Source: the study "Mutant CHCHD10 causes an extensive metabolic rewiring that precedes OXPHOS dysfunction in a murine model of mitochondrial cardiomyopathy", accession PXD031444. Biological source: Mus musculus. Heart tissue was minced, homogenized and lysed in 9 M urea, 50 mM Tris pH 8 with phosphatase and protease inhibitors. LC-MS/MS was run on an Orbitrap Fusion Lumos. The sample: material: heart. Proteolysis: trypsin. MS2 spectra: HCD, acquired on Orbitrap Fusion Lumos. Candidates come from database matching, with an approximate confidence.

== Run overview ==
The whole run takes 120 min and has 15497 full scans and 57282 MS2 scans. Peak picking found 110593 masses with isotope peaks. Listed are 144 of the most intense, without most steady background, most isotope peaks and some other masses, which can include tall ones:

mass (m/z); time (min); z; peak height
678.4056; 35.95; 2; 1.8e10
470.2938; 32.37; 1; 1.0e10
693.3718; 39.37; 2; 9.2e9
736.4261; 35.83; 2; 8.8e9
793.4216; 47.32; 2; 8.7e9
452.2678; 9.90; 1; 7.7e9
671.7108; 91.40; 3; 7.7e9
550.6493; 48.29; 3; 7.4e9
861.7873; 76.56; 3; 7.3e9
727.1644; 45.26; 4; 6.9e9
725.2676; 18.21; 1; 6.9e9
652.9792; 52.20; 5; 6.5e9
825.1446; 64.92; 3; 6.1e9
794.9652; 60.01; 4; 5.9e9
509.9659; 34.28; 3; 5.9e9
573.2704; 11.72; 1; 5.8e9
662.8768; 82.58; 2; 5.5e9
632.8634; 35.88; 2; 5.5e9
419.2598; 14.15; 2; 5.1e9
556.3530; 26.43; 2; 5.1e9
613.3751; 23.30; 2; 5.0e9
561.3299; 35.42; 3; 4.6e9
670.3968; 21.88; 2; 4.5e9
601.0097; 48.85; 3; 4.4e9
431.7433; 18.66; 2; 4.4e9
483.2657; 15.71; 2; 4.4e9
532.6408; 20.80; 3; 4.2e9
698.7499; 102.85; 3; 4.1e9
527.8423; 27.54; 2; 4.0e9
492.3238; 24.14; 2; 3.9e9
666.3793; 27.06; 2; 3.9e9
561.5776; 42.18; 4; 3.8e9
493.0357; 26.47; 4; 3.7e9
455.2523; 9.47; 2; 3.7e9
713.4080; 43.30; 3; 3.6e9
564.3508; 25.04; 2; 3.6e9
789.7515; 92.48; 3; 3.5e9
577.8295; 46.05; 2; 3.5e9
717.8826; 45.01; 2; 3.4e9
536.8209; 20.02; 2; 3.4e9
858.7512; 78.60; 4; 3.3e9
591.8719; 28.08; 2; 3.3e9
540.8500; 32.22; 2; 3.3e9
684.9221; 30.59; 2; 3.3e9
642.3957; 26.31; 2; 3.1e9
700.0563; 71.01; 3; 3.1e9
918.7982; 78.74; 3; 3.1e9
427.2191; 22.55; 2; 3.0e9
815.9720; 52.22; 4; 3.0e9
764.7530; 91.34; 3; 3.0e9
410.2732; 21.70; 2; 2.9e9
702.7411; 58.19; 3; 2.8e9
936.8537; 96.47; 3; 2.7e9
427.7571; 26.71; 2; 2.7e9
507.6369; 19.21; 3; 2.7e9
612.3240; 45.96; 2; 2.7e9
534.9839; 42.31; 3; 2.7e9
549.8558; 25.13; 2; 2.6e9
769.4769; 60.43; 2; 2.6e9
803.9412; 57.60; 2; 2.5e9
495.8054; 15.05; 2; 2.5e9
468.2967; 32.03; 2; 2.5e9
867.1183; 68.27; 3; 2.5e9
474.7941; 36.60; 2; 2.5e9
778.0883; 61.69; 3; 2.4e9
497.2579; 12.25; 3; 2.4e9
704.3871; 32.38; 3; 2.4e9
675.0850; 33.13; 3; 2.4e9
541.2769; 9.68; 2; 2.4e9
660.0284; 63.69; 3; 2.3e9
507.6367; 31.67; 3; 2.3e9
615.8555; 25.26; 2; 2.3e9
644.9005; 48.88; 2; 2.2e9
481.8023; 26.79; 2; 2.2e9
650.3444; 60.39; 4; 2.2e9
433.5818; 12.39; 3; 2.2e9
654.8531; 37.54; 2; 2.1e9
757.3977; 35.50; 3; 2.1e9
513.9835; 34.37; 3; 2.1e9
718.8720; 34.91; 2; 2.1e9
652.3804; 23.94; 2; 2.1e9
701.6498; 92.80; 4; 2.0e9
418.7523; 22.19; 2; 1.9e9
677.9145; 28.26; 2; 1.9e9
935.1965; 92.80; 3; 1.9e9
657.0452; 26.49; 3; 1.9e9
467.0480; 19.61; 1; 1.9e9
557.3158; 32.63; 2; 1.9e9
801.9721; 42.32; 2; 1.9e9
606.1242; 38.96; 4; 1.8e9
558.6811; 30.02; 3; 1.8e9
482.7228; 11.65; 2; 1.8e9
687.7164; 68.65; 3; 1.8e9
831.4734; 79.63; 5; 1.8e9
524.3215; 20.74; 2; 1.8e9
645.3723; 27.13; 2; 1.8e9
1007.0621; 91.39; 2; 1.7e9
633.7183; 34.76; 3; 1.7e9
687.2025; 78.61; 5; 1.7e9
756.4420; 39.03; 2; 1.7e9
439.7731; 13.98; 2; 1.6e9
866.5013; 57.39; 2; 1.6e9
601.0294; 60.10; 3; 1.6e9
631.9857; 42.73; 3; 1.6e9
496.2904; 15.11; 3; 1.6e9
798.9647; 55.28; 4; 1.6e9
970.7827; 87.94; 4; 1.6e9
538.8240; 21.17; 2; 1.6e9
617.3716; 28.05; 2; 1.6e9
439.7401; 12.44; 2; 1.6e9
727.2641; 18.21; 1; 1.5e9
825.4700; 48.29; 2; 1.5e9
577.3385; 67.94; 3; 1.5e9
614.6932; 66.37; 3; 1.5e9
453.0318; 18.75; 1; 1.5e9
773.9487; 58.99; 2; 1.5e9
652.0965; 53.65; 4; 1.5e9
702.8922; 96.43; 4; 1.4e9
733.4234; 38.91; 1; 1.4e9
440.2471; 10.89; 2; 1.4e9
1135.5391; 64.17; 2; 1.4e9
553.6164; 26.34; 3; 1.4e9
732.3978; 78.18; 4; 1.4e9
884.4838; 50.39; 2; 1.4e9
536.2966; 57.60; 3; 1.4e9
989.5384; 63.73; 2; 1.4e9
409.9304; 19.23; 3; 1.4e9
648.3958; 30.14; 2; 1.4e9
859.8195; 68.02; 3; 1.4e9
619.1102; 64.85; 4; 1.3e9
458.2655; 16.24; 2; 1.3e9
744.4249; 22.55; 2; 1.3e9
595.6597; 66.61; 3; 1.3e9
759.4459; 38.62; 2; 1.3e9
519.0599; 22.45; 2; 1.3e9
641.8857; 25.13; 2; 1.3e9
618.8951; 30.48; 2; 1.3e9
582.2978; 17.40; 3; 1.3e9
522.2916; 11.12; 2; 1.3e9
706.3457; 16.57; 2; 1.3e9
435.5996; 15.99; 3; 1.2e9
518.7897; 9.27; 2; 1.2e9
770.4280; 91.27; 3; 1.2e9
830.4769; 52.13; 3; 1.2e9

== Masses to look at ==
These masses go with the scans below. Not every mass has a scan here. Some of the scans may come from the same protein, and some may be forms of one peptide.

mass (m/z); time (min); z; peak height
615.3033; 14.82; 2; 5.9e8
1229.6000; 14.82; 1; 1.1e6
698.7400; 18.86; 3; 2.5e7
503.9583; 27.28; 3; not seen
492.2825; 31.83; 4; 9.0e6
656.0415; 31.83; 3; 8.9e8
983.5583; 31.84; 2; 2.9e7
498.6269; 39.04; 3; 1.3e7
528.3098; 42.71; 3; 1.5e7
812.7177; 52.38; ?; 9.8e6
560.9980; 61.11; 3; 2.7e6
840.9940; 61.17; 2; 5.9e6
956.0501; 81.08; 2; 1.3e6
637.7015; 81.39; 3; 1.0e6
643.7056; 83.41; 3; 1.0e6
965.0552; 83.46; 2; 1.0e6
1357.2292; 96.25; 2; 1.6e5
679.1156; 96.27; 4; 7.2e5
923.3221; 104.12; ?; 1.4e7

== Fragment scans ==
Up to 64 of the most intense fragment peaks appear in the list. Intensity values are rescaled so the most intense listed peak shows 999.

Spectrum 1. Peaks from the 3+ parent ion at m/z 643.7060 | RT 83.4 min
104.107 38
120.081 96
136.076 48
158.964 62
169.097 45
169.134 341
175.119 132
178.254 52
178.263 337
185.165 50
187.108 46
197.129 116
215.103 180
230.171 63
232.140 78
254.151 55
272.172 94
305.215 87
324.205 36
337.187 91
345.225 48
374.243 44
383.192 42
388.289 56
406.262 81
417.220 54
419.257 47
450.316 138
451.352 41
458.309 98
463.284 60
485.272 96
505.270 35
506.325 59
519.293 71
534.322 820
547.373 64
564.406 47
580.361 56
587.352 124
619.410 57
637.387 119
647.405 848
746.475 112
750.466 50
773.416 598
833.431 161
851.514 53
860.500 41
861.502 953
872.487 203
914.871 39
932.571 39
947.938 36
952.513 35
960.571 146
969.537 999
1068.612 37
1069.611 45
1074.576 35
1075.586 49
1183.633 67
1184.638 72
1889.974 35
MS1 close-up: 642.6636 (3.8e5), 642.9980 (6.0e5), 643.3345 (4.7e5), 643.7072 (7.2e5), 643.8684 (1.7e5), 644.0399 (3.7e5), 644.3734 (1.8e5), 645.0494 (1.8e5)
Candidates, best first:
  [TMTpro]-TGAIVDVPVGEELLGR	high, 99%
From: ATP synthase F(1) complex subunit alpha, mitochondrial (Atp5f1a, Q03265)
Annotated peaks: 175.119 (y1) | 232.140 (y2) | 345.225 (y3) | 458.309 (y4) | 587.352 (y5) | 773.416 (y7) | 872.487 (y8) | 969.537 (y9) | 485.272 (y9++) | 1068.612 (y10) | 1183.633 (y11) | 406.262 (b1) | 463.284 (b2) | 534.322 (b3) | 647.405 (b4) | 746.475 (b5) | 861.502 (b6) | 960.571 (b7) | 952.513 (y9-NH3) | 506.325 (a3) | 619.410 (a4) | 932.571 (a7) | 169.134 (int VP-CO) | 187.108 (int VD-CO) | 197.129 (int VP) | 215.103 (int VD) | 254.151 (int PVG) | 383.192 (int PVGE) | 305.215 (intact tag) | 1069.611 (y10 isotope) | 1184.638 (y11 isotope)

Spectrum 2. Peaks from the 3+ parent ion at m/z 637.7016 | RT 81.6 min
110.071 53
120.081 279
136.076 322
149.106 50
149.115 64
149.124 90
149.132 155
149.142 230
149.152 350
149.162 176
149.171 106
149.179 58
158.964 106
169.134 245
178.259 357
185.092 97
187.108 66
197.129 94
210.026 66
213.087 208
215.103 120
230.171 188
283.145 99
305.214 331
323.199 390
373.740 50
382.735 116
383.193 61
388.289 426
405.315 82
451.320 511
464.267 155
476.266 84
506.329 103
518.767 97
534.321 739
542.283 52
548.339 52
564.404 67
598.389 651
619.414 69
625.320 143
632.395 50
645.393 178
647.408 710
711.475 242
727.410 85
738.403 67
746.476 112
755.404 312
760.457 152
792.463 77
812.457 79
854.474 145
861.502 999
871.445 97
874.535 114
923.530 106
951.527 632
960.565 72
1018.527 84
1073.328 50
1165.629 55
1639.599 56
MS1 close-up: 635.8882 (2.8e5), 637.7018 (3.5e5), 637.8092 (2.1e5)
Candidates, best first:
  [TMTpro]-TGAIVDVPVGE[Dehydrated]ELLGR	very low, 20%
  [TMTpro]-TGAIVDVPVGEE[Dehydrated]LLGR	very low, 20%
From: ATP synthase F(1) complex subunit alpha, mitochondrial (Atp5f1a, Q03265), if the peptide is right
Annotated peaks (best match): 755.404 (y7) | 854.474 (y8) | 951.527 (y9) | 476.266 (y9++) | 1165.629 (y11) | 534.321 (b3) | 647.408 (b4) | 746.476 (b5) | 861.502 (b6) | 960.565 (b7) | 506.329 (a3) | 619.414 (a4) | 305.214 (intact tag)

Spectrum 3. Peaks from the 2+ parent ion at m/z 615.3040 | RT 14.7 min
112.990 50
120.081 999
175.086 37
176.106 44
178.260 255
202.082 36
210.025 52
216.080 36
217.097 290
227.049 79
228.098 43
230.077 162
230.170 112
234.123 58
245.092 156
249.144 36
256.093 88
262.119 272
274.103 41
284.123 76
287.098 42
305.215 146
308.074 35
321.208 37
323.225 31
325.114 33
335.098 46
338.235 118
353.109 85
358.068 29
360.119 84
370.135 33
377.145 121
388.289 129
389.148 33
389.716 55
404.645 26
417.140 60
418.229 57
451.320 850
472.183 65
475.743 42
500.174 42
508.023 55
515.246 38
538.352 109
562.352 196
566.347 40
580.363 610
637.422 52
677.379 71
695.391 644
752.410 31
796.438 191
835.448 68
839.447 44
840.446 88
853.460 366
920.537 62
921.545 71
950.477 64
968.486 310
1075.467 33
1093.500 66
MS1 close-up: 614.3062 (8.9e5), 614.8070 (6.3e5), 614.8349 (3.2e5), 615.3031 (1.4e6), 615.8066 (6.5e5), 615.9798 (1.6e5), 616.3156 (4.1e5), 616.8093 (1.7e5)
Candidates, best first:
  FNDGTDEK[TMTpro]	high, 99%
From: ATP synthase F(1) complex subunit alpha, mitochondrial (Atp5f1a, Q03265)
Annotated peaks: 451.320 (y1) | 580.363 (y2) | 695.391 (y3) | 796.438 (y4) | 853.460 (y5) | 968.486 (y6) | 262.119 (b2) | 377.145 (b3) | 562.352 (y2-H2O) | 677.379 (y3-H2O) | 389.716 (y4-H2O++) | 835.448 (y5-H2O) | 418.229 (y5-H2O++) | 950.477 (y6-H2O) | 475.743 (y6-H2O++) | 245.092 (b2-NH3) | 360.119 (b3-NH3) | 417.140 (b4-NH3) | 234.123 (a2) | 202.082 (int ND-CO) | 230.077 (int ND) | 256.093 (int DGT-H2O) | 274.103 (int DGT) | 287.098 (int NDG) | 120.081 (immonium F) | 305.215 (intact tag)

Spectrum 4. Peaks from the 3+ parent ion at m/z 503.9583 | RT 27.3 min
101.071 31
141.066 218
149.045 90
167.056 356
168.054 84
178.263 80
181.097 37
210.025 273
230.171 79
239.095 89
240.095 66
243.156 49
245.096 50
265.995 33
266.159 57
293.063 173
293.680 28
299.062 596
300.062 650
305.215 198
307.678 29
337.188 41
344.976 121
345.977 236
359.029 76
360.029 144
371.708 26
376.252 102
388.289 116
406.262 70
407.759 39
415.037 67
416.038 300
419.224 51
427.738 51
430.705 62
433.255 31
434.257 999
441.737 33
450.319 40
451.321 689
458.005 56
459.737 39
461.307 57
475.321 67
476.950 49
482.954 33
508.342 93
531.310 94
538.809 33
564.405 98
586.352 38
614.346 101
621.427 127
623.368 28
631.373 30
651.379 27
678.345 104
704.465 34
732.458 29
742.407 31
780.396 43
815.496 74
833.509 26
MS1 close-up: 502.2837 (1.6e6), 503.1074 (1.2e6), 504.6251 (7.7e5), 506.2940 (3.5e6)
Candidates, best first:
  [TMTpro]-EPM[Oxidation]QT[Dehydrated]GIK[TMTpro]	medium, 75%
  [TMTpro]-EPM[Oxidation]QT[Dehydrated]GLK[TMTpro]	very low, 15%
From: ATP synthase F(1) complex subunit alpha, mitochondrial (Atp5f1a, Q03265)
Annotated peaks (best match): 451.321 (y1) | 564.405 (y2) | 621.427 (y3) | 704.465 (y4) | 538.809 (y7++) | 434.257 (b1) | 531.310 (b2) | 678.345 (b3) | 815.496 (y5-NH3) | 407.759 (y5-H2O++) | 614.346 (b3-CH4SO) | 742.407 (b4-CH4SO) | 406.262 (a1) | 101.071 (immonium Q) | 305.215 (intact tag)

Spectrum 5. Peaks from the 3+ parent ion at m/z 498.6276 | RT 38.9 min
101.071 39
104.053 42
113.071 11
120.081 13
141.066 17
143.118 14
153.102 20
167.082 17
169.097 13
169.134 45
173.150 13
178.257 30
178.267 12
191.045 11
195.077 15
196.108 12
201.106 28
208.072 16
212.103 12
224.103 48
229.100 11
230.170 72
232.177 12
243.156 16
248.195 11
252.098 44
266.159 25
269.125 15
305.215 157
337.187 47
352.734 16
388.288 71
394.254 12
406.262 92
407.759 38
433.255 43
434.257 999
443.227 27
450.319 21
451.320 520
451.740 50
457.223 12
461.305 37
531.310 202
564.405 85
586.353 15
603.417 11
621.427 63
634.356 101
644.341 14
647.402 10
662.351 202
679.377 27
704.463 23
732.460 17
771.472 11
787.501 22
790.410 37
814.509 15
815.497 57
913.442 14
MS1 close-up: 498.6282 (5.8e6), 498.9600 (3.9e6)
Candidates, best first:
  [TMTpro]-EPMQT[Dehydrated]GIK[TMTpro]	medium, 75%
  [TMTpro]-EPMQT[Dehydrated]GLK[TMTpro]	very low, 15%
From: ATP synthase F(1) complex subunit alpha, mitochondrial (Atp5f1a, Q03265)
Annotated peaks (best match): 451.320 (y1) | 564.405 (y2) | 621.427 (y3) | 704.463 (y4) | 352.734 (y4++) | 434.257 (b1) | 531.310 (b2) | 662.351 (b3) | 790.410 (b4) | 603.417 (y3-H2O) | 814.509 (y5-H2O) | 815.497 (y5-NH3) | 407.759 (y5-H2O++) | 644.341 (b3-H2O) | 913.442 (b6-NH3) | 406.262 (a1) | 634.356 (a3) | 113.071 (int T[Dehydrated]G-CO) | 141.066 (int T[Dehydrated]G) | 201.106 (int PM-CO) | 212.103 (int QT[Dehydrated]) | 229.100 (int PM) | 269.125 (int QT[Dehydrated]G) | 101.071 (immonium Q) | 104.053 (immonium M) | 305.215 (intact tag)

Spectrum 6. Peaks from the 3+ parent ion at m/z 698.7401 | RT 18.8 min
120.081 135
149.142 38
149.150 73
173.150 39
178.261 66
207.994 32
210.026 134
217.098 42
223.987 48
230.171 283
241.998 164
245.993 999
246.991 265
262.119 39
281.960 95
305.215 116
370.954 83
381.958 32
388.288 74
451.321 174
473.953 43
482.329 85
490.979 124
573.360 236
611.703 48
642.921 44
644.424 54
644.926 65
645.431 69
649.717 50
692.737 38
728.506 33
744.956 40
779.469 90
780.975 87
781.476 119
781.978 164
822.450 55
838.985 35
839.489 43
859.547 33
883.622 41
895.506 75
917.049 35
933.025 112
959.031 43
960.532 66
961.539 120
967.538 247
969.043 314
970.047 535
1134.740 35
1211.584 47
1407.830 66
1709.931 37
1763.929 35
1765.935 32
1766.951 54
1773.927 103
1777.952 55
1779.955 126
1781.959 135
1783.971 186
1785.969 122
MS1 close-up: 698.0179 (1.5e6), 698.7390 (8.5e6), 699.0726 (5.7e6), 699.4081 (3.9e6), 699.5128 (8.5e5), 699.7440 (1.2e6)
Candidates, best first:
  FNDGTDEK[TMTpro]K[TMTpro]K[TMTpro]	low, 60%
From: ATP synthase F(1) complex subunit alpha, mitochondrial (Atp5f1a, Q03265), if the peptide is right
Annotated peaks: 451.321 (y1) | 883.622 (y2) | 573.360 (y7+++) | 917.049 (y8++) | 611.703 (y8+++) | 649.717 (y9+++) | 262.119 (b2) | 1211.584 (b8) | 822.450 (b9++) | 692.737 (precursor-H2O+++) | 120.081 (immonium F) | 305.215 (intact tag)

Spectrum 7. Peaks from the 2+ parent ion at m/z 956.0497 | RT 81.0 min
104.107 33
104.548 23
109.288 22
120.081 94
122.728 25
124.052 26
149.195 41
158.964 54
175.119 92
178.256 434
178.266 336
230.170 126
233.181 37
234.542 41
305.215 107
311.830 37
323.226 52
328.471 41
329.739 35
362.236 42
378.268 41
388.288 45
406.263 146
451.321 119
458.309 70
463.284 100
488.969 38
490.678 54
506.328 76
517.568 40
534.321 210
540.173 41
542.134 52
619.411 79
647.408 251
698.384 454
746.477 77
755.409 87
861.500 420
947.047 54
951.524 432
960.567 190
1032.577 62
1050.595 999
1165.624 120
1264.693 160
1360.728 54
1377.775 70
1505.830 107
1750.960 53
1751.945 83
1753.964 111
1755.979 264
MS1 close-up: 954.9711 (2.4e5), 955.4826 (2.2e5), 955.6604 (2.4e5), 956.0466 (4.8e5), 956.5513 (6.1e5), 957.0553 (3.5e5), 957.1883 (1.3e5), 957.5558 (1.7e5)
Candidates, best first:
  [TMTpro]-TGAIVDVPVGE[Dehydrated]ELLGR	low, 45%
  [TMTpro]-TGAIVDVPVGEE[Dehydrated]LLGR	low, 45%
From: ATP synthase F(1) complex subunit alpha, mitochondrial (Atp5f1a, Q03265)
Annotated peaks (best match): 175.119 (y1) | 458.309 (y4) | 698.384 (y6) | 755.409 (y7) | 951.524 (y9) | 1050.595 (y10) | 1165.624 (y11) | 1264.693 (y12) | 1377.775 (y13) | 1505.830 (y15) | 406.263 (b1) | 463.284 (b2) | 534.321 (b3) | 647.408 (b4) | 746.477 (b5) | 861.500 (b6) | 960.567 (b7) | 1032.577 (y10-H2O) | 378.268 (a1) | 506.328 (a3) | 619.411 (a4) | 947.047 (precursor-H2O++) | 305.215 (intact tag)

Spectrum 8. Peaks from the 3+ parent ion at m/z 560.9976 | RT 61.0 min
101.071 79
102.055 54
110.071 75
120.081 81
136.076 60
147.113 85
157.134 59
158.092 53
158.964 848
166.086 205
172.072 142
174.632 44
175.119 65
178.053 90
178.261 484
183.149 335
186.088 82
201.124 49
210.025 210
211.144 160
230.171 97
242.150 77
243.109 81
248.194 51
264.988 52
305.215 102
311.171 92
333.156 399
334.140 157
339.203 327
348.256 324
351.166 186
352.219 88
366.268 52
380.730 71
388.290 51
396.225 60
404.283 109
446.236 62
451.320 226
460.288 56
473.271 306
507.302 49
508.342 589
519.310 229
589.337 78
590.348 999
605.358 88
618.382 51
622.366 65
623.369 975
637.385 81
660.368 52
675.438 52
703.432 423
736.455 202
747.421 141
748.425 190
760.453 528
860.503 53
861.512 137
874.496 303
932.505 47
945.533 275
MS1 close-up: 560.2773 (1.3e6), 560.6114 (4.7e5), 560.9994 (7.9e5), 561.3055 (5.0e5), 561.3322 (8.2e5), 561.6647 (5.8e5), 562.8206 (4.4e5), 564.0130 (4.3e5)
Candidates, best first:
  [TMTpro]-VDALGNAIDGK[TMTpro]	high, 99%
From: ATP synthase F(1) complex subunit alpha, mitochondrial (Atp5f1a, Q03265)
Annotated peaks: 451.320 (y1) | 508.342 (y2) | 623.369 (y3) | 736.455 (y4) | 404.283 (b1) | 519.310 (b2) | 590.348 (b3) | 703.432 (b4) | 760.453 (b5) | 874.496 (b6) | 945.533 (b7) | 605.358 (y3-H2O) | 675.438 (a4) | 158.092 (int NA-CO) | 172.072 (int GN) | 186.088 (int NA) | 242.150 (int ALG) | 243.109 (int GNA) | 305.215 (intact tag)

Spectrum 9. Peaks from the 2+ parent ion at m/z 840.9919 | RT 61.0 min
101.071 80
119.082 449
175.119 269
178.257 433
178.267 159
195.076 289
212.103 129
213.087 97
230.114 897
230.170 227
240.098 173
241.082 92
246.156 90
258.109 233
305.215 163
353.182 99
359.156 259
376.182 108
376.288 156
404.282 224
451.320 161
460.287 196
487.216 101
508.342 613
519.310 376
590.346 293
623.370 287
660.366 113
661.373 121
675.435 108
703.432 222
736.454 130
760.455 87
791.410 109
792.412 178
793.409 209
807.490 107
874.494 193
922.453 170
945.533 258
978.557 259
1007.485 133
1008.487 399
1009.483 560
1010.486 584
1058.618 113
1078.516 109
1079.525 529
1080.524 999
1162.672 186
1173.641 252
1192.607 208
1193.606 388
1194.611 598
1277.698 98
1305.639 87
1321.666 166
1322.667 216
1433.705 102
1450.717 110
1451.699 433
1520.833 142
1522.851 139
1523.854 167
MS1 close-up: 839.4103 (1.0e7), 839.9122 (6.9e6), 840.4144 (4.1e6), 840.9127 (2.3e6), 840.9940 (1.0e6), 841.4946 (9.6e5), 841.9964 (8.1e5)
The same neutral mass as scan 8, at another charge and at about the same time. Shared peaks include that scan's b4, b5, b6, b7, y1, y2, y3 and y4.
Candidates, best first:
  [TMTpro]-VDALGNAIDGK[TMTpro]	high, 99%
From: ATP synthase F(1) complex subunit alpha, mitochondrial (Atp5f1a, Q03265)
Annotated peaks: 451.320 (y1) | 508.342 (y2) | 623.370 (y3) | 736.454 (y4) | 807.490 (y5) | 978.557 (y7) | 1162.672 (y9) | 1277.698 (y10) | 404.282 (b1) | 519.310 (b2) | 590.346 (b3) | 703.432 (b4) | 760.455 (b5) | 874.494 (b6) | 945.533 (b7) | 1058.618 (b8) | 1173.641 (b9) | 376.288 (a1) | 675.435 (a4) | 305.215 (intact tag)

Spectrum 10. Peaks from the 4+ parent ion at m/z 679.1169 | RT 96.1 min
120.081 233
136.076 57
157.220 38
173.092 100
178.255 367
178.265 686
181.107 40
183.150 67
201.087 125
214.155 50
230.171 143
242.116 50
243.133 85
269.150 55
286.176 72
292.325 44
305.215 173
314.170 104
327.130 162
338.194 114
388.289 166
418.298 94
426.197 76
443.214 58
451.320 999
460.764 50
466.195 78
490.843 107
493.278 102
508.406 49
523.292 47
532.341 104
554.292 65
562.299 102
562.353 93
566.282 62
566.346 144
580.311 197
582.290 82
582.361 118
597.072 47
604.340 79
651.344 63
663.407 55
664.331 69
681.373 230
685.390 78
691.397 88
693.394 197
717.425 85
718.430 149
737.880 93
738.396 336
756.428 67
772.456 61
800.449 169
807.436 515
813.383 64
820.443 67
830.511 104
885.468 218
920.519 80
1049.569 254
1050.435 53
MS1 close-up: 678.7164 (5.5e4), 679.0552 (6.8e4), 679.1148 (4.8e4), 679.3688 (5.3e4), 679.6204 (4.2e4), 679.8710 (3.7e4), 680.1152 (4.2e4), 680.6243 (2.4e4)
Candidates, best first:
  [TMTpro]-GMSLNLEPDNVGVVVFGN[Deamidated]DK[TMTpro]	high, 99%
From: ATP synthase F(1) complex subunit alpha, mitochondrial (Atp5f1a, Q03265)
Annotated peaks: 451.320 (y1) | 566.346 (y2) | 681.373 (y3) | 738.396 (y4) | 885.468 (y5) | 493.278 (b2) | 580.311 (b3) | 693.394 (b4) | 807.436 (b5) | 920.519 (b6) | 1049.569 (b7) | 562.299 (b3-H2O) | 243.133 (int LE) | 327.130 (int PDN) | 426.197 (int PDNV) | 582.290 (int PDNVGV) | 120.081 (immonium F) | 305.215 (intact tag)

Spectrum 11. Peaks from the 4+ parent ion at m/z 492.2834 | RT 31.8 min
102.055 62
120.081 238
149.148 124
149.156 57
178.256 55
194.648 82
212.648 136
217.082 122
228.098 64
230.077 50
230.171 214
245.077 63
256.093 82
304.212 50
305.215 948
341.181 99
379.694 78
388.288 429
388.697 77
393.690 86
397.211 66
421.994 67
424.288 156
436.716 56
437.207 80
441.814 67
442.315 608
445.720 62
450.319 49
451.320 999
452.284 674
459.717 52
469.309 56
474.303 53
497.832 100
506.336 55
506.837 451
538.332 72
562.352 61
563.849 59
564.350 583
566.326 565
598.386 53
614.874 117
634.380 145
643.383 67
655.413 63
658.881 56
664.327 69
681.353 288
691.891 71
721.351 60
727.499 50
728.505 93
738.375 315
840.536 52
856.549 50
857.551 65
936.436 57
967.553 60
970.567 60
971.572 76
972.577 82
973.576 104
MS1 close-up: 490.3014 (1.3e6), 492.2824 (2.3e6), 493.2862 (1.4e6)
Candidates, best first:
  [TMTpro]-FNDGTDEK[TMTpro]K[TMTpro]	high, 99%
From: ATP synthase F(1) complex subunit alpha, mitochondrial (Atp5f1a, Q03265)
Annotated peaks: 451.320 (y1) | 442.315 (y2++) | 506.837 (y3++) | 564.350 (y4++) | 614.874 (y5++) | 643.383 (y6++) | 452.284 (b1) | 566.326 (b2) | 681.353 (b3) | 738.375 (b4) | 497.832 (y3-H2O++) | 634.380 (y6-H2O++) | 691.891 (y7-H2O++) | 664.327 (b3-NH3) | 721.351 (b4-NH3) | 936.436 (b6-H2O) | 424.288 (a1) | 538.332 (a2) | 217.082 (int TD) | 230.077 (int ND) | 245.077 (int DE) | 562.352 (int EK[TMTpro]) | 102.055 (immonium E) | 120.081 (immonium F) | 305.215 (intact tag)

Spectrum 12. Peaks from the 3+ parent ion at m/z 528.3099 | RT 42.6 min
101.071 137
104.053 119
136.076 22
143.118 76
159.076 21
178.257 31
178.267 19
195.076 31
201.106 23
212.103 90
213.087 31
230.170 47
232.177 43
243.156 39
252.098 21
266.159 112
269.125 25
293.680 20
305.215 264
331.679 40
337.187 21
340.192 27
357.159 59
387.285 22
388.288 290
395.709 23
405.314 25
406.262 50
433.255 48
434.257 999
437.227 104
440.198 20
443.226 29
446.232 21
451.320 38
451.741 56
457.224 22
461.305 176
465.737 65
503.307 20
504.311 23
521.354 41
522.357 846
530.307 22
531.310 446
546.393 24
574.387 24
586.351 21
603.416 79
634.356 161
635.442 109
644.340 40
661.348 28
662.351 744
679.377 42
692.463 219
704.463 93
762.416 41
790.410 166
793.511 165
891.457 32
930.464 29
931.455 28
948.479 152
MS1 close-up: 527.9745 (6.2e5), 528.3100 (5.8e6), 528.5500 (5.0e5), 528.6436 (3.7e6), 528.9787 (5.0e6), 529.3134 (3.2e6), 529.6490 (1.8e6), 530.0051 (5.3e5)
Candidates, best first:
  [TMTpro]-EPMQTGIK[TMTpro]A	medium, 80%
  [TMTpro]-EPMQTGLK[TMTpro]A	very low, 15%
From: ATP synthase F(1) complex subunit alpha, mitochondrial (Atp5f1a, Q03265)
Annotated peaks (best match): 522.357 (y2) | 635.442 (y3) | 692.463 (y4) | 793.511 (y5) | 434.257 (b1) | 531.310 (b2) | 662.351 (b3) | 790.410 (b4) | 891.457 (b5) | 948.479 (b6) | 644.340 (b3-H2O) | 930.464 (b6-H2O) | 931.455 (b6-NH3) | 406.262 (a1) | 634.356 (a3) | 762.416 (a4) | 159.076 (int TG) | 357.159 (int PMQ) | 546.393 (int IK[TMTpro]) | 603.416 (int GIK[TMTpro]) | 704.463 (int TGIK[TMTpro]) | 101.071 (immonium Q) | 104.053 (immonium M) | 305.215 (intact tag)

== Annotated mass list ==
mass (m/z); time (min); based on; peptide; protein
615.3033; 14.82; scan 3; FNDGTDEK[TMTpro]; Atp5f1a
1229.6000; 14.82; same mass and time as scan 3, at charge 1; FNDGTDEK[TMTpro]; Atp5f1a
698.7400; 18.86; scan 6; FNDGTDEK[TMTpro]K[TMTpro]K[TMTpro] (uncertain); Atp5f1a, if the peptide is right
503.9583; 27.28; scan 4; [TMTpro]-EPM[Oxidation]QT[Dehydrated]GIK[TMTpro] (I or L uncertain); Atp5f1a
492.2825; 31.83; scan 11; [TMTpro]-FNDGTDEK[TMTpro]K[TMTpro]; Atp5f1a
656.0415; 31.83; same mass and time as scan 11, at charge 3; [TMTpro]-FNDGTDEK[TMTpro]K[TMTpro]; Atp5f1a
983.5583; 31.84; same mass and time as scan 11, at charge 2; [TMTpro]-FNDGTDEK[TMTpro]K[TMTpro]; Atp5f1a
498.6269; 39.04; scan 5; [TMTpro]-EPMQT[Dehydrated]GIK[TMTpro] (I or L uncertain); Atp5f1a
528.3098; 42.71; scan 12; [TMTpro]-EPMQTGIK[TMTpro]A (I or L uncertain); Atp5f1a
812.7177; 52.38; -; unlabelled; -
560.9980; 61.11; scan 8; [TMTpro]-VDALGNAIDGK[TMTpro]; Atp5f1a
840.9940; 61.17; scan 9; [TMTpro]-VDALGNAIDGK[TMTpro]; Atp5f1a
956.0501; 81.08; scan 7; [TMTpro]-TGAIVDVPVGE[Dehydrated]ELLGR (site uncertain); Atp5f1a
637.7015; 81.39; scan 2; [TMTpro]-TGAIVDVPVGE[Dehydrated]ELLGR (only a guess); Atp5f1a, if the peptide is right
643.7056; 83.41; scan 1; [TMTpro]-TGAIVDVPVGEELLGR; Atp5f1a
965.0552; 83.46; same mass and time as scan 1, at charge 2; [TMTpro]-TGAIVDVPVGEELLGR; Atp5f1a
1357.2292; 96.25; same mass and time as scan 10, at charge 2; [TMTpro]-GMSLNLEPDNVGVVVFGN[Deamidated]DK[TMTpro]; Atp5f1a
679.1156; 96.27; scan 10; [TMTpro]-GMSLNLEPDNVGVVVFGN[Deamidated]DK[TMTpro]; Atp5f1a
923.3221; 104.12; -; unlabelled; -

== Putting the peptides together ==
- Scans 1, 3, 4, 5, 7, 8, 9, 10, 11 and 12: 7 peptides of ATP synthase F(1) complex subunit alpha, mitochondrial (Atp5f1a, Q03265). These scans cover residues 104-123, 134-149, 151-161, 187-195 and 232-240 of its 553 residues. Scans 2 and 6 may belong here too.